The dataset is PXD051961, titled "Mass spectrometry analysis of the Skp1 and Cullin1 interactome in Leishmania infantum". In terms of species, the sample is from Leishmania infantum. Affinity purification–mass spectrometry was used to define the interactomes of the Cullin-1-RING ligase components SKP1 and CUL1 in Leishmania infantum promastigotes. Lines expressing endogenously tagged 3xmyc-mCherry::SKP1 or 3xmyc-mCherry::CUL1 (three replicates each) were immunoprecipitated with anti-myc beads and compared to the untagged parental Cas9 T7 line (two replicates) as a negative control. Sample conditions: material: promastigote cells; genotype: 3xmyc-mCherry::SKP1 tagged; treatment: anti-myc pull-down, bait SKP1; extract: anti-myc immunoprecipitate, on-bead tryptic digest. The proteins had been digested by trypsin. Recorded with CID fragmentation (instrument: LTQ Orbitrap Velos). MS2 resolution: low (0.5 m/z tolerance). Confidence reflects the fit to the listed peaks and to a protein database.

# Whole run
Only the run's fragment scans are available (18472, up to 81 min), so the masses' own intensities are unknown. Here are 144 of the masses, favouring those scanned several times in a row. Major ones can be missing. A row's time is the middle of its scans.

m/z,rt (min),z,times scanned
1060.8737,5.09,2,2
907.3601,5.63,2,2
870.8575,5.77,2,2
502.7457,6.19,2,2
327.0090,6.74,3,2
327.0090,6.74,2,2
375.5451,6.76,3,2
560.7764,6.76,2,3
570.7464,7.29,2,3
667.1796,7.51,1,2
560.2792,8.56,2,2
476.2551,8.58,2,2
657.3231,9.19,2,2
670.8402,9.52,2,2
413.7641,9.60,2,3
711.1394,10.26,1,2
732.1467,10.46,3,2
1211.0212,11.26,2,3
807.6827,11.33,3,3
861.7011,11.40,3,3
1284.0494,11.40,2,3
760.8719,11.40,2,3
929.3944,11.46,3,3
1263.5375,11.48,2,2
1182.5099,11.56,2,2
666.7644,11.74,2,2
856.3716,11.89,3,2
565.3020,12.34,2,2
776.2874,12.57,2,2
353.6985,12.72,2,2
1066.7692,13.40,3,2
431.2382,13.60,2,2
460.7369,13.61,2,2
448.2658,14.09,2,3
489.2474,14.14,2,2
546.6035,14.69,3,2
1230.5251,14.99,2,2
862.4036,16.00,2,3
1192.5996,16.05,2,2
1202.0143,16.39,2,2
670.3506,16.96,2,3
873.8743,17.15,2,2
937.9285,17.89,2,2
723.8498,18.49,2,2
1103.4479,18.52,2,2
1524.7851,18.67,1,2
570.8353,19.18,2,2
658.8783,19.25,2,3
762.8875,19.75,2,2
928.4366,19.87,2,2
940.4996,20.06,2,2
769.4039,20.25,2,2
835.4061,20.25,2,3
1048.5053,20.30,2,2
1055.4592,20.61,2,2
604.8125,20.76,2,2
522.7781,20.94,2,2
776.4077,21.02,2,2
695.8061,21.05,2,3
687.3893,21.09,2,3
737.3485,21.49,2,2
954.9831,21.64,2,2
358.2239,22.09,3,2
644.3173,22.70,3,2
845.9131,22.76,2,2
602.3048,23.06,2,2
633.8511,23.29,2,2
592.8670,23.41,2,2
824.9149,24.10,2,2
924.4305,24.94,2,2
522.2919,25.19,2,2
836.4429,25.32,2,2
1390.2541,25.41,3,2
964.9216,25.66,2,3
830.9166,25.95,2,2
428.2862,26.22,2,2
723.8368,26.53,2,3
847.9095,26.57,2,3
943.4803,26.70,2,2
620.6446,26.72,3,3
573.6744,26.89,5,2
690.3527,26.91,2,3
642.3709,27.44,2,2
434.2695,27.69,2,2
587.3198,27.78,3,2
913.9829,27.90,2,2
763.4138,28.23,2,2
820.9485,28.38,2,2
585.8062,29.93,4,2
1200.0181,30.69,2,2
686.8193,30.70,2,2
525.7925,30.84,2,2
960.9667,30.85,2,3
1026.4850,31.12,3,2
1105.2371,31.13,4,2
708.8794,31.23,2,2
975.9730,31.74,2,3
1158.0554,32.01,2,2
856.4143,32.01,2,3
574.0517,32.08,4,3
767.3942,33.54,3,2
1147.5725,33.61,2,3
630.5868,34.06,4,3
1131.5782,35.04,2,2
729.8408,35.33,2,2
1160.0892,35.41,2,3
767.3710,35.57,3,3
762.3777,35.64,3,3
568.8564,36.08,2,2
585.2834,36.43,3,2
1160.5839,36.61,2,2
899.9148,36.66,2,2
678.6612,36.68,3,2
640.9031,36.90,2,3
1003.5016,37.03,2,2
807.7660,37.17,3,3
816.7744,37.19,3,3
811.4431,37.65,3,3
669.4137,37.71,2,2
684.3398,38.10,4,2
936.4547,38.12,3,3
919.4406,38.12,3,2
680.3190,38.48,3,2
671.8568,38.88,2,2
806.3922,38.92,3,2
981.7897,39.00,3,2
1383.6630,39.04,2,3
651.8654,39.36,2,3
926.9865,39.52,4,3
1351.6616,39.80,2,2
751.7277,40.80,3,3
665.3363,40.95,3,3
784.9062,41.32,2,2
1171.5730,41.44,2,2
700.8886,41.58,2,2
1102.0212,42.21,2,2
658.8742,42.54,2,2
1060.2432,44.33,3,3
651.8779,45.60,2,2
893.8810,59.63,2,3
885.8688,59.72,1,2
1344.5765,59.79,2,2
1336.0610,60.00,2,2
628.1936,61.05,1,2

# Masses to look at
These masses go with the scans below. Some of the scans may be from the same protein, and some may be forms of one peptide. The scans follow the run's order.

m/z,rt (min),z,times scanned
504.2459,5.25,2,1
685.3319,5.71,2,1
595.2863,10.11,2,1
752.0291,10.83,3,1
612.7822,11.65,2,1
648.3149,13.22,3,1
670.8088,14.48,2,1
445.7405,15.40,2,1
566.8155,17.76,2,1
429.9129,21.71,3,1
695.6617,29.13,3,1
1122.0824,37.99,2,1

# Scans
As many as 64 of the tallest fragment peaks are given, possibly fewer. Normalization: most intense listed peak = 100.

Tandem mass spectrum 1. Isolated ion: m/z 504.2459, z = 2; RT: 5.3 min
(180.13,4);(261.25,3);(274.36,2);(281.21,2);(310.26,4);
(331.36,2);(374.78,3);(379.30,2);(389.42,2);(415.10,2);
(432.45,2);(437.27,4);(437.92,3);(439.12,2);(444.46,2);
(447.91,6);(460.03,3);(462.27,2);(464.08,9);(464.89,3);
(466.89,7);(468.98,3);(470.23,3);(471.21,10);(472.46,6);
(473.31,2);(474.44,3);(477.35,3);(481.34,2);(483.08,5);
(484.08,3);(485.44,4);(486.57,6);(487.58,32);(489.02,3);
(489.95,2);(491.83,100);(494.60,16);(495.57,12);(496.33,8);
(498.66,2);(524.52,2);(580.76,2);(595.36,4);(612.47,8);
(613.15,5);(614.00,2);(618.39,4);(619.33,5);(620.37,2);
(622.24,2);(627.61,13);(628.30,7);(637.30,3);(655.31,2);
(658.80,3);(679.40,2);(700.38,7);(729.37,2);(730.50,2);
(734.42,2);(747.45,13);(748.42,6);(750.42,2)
Interpretation: IM[+15.9949]QSEEVR (high)
Peak assignments:
y6 747.45
y6 13C 748.42
y5 619.33
b2 261.25
b6 734.42
y2 274.36
y5 13C 620.37

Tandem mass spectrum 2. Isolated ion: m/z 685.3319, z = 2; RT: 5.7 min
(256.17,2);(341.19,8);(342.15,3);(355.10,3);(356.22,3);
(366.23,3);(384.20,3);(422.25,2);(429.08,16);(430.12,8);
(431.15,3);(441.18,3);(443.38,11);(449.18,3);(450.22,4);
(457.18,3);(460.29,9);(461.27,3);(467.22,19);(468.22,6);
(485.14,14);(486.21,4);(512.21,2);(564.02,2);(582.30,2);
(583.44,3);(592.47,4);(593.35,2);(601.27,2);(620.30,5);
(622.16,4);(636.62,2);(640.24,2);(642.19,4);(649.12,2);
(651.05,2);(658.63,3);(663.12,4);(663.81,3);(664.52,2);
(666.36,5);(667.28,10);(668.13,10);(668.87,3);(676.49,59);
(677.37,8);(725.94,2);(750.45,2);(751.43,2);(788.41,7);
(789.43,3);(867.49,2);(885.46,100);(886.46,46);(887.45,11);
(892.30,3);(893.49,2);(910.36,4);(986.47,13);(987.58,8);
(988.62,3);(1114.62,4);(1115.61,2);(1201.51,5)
Interpretation: PASQTPPAC[+57.0215]PTSR (very high)
Peak assignments:
y8 885.46
precursor-H2O²⁺ 676.49
y8 13C 886.46
b5-H2O 467.22
b5 485.14
y9 986.47
y8²⁺ 443.38
y4 460.29
y9 13C 987.58
y7 788.41
y5 620.30
y11 1201.51
b5 13C 486.21
b9 910.36
y10 1114.62
a5 457.18
y4 13C 461.27
y7 13C 789.43
b4 384.20
b4-H2O 366.23
b6 582.30
y11²⁺ 601.27
b8 750.45
y10 13C 1115.61
y8-H2O 867.49
b3 256.17

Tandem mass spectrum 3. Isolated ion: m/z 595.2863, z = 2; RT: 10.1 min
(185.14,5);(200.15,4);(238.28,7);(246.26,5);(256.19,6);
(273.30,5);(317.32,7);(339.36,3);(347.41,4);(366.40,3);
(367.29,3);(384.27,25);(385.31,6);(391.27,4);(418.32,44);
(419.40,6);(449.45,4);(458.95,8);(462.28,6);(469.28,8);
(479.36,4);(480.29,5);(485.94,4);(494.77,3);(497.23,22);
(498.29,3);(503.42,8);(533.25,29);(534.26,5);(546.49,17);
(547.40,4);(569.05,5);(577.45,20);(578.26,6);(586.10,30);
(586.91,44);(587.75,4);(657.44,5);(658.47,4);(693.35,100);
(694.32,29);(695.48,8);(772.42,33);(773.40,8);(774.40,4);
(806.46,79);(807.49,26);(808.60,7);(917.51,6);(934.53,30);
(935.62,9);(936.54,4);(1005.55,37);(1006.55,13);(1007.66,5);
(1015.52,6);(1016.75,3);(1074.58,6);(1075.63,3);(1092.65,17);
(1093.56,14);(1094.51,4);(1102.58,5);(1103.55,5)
Interpretation: PSAQLC[+57.0215]DTAAR (very high)
Peak assignments:
y6 693.35
y7 806.46
y4 418.32
y9 1005.55
b7 772.42
y8 934.53
y5 533.25
y6 13C 694.32
y7 13C 807.49
b4 384.27
b5 497.23
y10 1092.65
y10 13C 1093.56
y9 13C 1006.55
y8 13C 935.62
y8-H2O²⁺ 458.95
b7 13C 773.40
y9²⁺ 503.42
b3-H2O 238.28
y3 317.32
b3 256.19
y8-NH3 917.51
y4 13C 419.40
b4 13C 385.31
y10-H2O 1074.58
b10 1015.52
b6 657.44
b5-NH3 480.29
y5 13C 534.26
b2 185.14
y2 246.26
b5-H2O 479.36
b4-H2O 366.40
b4-NH3 367.29
b5 13C 498.29

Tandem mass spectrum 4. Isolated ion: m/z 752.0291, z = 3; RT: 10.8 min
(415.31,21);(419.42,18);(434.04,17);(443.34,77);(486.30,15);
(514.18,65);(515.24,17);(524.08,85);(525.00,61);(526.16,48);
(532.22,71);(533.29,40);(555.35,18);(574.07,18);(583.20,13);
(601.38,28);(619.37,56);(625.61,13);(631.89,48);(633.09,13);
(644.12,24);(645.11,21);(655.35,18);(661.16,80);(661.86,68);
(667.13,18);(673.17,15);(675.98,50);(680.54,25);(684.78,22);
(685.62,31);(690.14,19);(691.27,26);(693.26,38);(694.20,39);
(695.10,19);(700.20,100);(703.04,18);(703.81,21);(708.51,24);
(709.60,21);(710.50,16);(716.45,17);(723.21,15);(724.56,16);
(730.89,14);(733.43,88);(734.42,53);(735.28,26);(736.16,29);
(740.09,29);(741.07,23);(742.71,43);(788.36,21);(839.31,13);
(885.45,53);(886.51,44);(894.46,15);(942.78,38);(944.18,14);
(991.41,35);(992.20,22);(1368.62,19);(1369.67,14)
Interpretation: AGSGPPSSSRPASQTPPAC[+57.0215]PTSR picked at isotope +1 (moderate)
Peak assignments:
b16²⁺ 733.43
y19³⁺ 661.16
y8 885.45
y18²⁺ 942.78
y19²⁺ 991.41
y13²⁺ 685.62
y11²⁺ 601.38
y6 691.27
b15²⁺ 684.78
y7 788.36
b15 1368.62
b16-H2O²⁺ 724.56

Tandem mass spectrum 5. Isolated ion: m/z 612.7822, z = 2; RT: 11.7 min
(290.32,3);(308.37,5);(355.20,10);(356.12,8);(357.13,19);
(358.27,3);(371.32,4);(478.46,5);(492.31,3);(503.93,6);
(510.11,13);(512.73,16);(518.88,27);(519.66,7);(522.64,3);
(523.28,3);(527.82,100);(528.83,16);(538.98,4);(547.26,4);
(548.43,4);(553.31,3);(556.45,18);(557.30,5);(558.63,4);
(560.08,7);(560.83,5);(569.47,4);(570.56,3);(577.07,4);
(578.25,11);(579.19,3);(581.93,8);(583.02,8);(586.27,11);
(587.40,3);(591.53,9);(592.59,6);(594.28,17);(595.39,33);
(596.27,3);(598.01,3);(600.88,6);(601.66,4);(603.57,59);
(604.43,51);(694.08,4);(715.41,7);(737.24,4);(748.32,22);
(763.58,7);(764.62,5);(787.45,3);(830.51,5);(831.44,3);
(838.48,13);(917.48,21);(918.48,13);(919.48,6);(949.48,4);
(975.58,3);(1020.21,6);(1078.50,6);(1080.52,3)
Interpretation: LGHSDEFYEK (very high)
Peak assignments:
y8²⁺ 527.82
precursor-H2O²⁺ 603.57
y8-H2O²⁺ 518.88
y7 917.48
y9²⁺ 556.45
y7 13C 918.48
b5 510.11
y4 586.27
y5 715.41
b9 1078.50
y6 830.51
b3 308.37
b8 949.48
y4 13C 587.40
y6 13C 831.44
b5-H2O 492.31
b3-H2O 290.32

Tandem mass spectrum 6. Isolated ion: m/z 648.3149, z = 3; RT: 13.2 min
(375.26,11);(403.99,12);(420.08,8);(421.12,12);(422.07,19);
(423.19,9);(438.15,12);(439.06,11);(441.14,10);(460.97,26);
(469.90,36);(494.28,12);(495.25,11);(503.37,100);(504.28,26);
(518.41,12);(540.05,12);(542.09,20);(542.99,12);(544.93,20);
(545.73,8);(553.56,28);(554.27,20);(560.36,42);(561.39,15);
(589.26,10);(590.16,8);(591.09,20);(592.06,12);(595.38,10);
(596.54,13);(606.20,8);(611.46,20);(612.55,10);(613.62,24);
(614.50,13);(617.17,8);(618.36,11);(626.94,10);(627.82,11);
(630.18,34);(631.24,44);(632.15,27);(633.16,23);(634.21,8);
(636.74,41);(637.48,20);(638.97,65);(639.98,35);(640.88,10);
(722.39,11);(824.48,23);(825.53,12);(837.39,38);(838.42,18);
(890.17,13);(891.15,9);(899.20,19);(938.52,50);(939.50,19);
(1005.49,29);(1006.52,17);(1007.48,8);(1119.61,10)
Interpretation: NTAHTVTVNPADC[+57.0215]NTTVK (high)
Peak assignments:
y9²⁺ 503.37
b9 938.52
y10²⁺ 560.36
y7 837.39
b9²⁺ 469.90
y9 1005.49
b8 824.48
b12²⁺ 611.46
b17²⁺ 899.20
b9 13C 939.50
y7 13C 838.42
y9 13C 1006.52
b10²⁺ 518.41
b8 13C 825.53
y6 722.39
y10 1119.61

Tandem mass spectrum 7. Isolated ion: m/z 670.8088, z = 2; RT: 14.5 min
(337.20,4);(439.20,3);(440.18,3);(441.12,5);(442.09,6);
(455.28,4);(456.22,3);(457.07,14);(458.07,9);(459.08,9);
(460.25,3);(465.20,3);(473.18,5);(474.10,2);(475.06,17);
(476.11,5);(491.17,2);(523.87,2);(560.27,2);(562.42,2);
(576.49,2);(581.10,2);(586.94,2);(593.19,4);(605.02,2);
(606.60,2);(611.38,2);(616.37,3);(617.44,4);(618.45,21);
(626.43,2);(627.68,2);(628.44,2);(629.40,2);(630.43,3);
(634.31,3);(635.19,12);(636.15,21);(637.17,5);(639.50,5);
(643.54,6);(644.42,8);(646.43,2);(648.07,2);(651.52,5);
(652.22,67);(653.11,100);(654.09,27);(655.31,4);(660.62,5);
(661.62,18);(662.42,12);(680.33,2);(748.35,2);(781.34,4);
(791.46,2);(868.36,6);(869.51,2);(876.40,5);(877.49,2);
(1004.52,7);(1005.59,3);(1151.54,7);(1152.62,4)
Interpretation: ISGGGTSTSGAGAFGN (high)
Peak assignments:
precursor-H2O²⁺ 661.62
b14 1151.54
b13 1004.52
y10 868.36
b6 473.18
b11 876.40
y7 593.19
y9 781.34
y3 337.20
b6-H2O 455.28
b14 13C 1152.62
y5 465.20
b13 13C 1005.59
y8 680.33
b6 13C 474.10
b7 560.27
y10 13C 869.51
b9 748.35
b11 13C 877.49

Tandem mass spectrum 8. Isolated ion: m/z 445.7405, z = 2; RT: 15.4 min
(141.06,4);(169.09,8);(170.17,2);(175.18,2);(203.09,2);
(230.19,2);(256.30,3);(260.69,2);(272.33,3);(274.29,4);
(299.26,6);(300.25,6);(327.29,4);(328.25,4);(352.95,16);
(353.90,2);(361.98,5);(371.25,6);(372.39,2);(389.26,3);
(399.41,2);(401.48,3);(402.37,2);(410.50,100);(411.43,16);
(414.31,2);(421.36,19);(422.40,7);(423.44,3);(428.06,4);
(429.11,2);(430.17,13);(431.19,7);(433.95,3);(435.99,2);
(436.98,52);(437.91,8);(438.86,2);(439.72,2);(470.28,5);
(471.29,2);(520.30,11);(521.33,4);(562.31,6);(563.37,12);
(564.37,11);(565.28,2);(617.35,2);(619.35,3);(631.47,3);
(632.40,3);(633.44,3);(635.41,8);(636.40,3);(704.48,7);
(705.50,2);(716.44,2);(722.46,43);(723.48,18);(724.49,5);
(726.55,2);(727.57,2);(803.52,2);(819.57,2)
Interpretation: APSDVFVR (very high)
Peak assignments:
y7²⁺ 410.50
precursor-H2O²⁺ 436.98
y6 722.46
y3 421.36
y6 13C 723.48
y6-H2O²⁺ 352.95
y4 520.30
y5 635.41
b2 169.09
y6-H2O 704.48
y3 13C 422.40
b4 371.25
b5 470.28
y4 13C 521.33
a2 141.06
y2 274.29
y5 13C 636.40
b7 716.44
y1 175.18
b5 13C 471.29
b4 13C 372.39

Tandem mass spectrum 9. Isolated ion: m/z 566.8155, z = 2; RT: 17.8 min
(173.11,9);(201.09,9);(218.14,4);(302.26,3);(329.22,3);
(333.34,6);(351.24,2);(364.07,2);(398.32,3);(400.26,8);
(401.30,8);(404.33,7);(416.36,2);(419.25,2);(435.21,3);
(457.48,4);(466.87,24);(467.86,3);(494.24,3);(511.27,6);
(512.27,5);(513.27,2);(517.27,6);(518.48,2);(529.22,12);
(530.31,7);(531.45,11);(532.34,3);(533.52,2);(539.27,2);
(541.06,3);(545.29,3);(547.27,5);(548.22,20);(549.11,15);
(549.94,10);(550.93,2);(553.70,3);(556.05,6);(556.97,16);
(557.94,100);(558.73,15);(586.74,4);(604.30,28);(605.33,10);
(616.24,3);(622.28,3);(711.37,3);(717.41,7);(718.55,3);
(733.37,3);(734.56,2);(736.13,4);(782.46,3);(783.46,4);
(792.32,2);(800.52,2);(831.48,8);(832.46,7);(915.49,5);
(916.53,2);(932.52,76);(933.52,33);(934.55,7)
Interpretation: TVTNLSIADAK (very high)
Peak assignments:
precursor-H2O²⁺ 557.94
y9 932.52
y9 13C 933.52
y6 604.30
y9²⁺ 466.87
b5 529.22
y6 13C 605.33
a2 173.11
b2 201.09
y8 831.48
y7 717.41
y4 404.33
b5-H2O 511.27
y5 517.27
y2 218.14
b8-NH3 783.46
b7-H2O 711.37
b8-H2O 782.46
y7 13C 718.55
b3 302.26
b8 800.52

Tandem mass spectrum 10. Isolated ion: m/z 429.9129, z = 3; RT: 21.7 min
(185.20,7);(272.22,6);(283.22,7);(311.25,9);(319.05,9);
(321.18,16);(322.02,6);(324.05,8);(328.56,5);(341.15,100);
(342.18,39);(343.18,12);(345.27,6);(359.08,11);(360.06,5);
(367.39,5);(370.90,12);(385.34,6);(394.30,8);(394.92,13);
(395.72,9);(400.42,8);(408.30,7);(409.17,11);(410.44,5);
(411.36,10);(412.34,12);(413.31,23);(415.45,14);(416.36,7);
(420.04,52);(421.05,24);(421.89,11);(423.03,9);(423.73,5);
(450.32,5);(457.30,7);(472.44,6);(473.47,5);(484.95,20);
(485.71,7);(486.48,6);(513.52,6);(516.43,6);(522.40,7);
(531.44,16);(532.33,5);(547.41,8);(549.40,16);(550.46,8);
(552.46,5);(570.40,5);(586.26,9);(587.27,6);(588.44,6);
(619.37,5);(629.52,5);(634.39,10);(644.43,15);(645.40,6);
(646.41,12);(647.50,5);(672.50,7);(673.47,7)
Interpretation: RGENIAVFGVPK picked at isotope +1 (moderate)
Peak assignments:
b6²⁺ 321.18
b7²⁺ 370.90
y6 646.41
y7²⁺ 359.08
y5 547.41
b4 457.30
b5 570.40
y6 13C 647.50

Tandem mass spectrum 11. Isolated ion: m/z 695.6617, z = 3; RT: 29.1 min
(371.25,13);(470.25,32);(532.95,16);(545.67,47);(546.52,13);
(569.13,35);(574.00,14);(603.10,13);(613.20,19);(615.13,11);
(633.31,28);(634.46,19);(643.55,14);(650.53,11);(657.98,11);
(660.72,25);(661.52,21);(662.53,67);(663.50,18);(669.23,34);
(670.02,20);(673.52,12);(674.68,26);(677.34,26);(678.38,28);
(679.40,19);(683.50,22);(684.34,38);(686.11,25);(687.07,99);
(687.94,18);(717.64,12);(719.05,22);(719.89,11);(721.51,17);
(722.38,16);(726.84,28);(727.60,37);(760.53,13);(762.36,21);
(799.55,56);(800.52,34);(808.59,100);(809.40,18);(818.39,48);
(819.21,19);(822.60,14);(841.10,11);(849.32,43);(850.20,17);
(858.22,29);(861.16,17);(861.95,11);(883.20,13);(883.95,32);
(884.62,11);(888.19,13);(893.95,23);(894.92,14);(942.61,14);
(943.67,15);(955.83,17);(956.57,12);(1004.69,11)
Interpretation: GVDVVYEC[+57.0215]VGGQTFNDAVR (high)
Peak assignments:
y14²⁺ 808.59
y12²⁺ 662.53
b5 470.25
y15²⁺ 858.22
y13²⁺ 726.84
b6 633.31
b7 762.36
y6 721.51
y10²⁺ 532.95
y7 822.60
b4 371.25

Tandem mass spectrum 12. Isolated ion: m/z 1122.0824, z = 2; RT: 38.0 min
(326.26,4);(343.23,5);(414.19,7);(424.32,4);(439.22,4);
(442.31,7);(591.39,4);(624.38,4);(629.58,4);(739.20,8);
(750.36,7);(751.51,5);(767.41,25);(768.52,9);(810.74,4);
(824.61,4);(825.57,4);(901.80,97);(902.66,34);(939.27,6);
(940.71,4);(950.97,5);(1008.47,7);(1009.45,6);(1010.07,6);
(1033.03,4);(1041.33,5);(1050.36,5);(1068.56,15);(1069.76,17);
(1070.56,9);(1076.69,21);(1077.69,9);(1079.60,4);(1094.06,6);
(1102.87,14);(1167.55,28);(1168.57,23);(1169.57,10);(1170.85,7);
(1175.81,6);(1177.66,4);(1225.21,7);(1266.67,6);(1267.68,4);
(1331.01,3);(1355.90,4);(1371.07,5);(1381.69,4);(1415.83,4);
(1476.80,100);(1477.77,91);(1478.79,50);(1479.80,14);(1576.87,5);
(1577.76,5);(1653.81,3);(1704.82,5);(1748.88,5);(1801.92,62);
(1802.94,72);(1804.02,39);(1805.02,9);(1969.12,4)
Interpretation: IDNVPEVPLVVEDSIQGYEK (very high)
Peak assignments:
y13 1476.80
y16²⁺ 901.80
y13 13C 1477.77
y16 13C 1802.94
y16 1801.92
y10 1167.55
b7 767.41
y10 13C 1168.57
b10 1076.69
y9 1068.56
b7 13C 768.52
b10 13C 1077.69
a4 414.19
b7-NH3 750.36
b4 442.31
y11 1266.67
b11 1175.81
y15 1704.82
b3 343.23
y17²⁺ 950.97
y11 13C 1267.68
b4-H2O 424.32
b3-NH3 326.26
y3 439.22
y5 624.38
y7 824.61

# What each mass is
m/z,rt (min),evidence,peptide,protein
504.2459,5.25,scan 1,IM[+15.9949]QSEEVR,Putative ribosomal protein L1a (E9AHI5)
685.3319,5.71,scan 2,PASQTPPAC[+57.0215]PTSR,Hypothetical_protein_-_conserved (A0A6L0WMY4)
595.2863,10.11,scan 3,PSAQLC[+57.0215]DTAAR,Hypothetical_protein_-_conserved (A0A6L0WMY4)
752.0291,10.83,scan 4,AGSGPPSSSRPASQTPPAC[+57.0215]PTSR picked at isotope +1 (uncertain),"Hypothetical_protein_-_conserved (A0A6L0WMY4), if the peptide is right"
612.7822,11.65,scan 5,LGHSDEFYEK,60S_ribosomal_protein_-_putative (A0A6L0WVQ8)
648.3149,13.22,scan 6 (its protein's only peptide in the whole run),NTAHTVTVNPADC[+57.0215]NTTVK,Profilin (A0A6L0XWK6) (rests on one peptide)
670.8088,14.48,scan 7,ISGGGTSTSGAGAFGN,Putative ribosomal protein L1a (E9AHI5)
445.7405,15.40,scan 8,APSDVFVR,60S_ribosomal_protein_L13a_-_putative (A0A6L0XZU4)
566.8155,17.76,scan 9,TVTNLSIADAK,60S_ribosomal_protein_-_putative (A0A6L0WVQ8)
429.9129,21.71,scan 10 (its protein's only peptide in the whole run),RGENIAVFGVPK picked at isotope +1 (uncertain),"pfk, if the peptide is right (rests on one peptide)"
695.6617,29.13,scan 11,GVDVVYEC[+57.0215]VGGQTFNDAVR,Oxidoreductase_-_putative (A0A6L0Y2L2)
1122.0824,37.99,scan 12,IDNVPEVPLVVEDSIQGYEK,Putative ribosomal protein L1a (E9AHI5)

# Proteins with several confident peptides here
- Scans 1, 7 and 12: 3 peptides of Putative ribosomal protein L1a (LINJ_29_1180, E9AHI5). These scans cover residues 78-93, 143-162 and 290-297 of its 373 residues.
- Scans 2 and 3: 2 peptides of Hypothetical_protein_-_conserved (LINF_080006200, A0A6L0WMY4). These scans cover residues 36-46 and 181-193 of its 1150 residues. Scan 4 may belong here too.
- Scans 5 and 9: 2 peptides of 60S_ribosomal_protein_-_putative (LINF_140006400, A0A6L0WVQ8). These scans cover residues 58-67 and 135-145 of its 181 residues.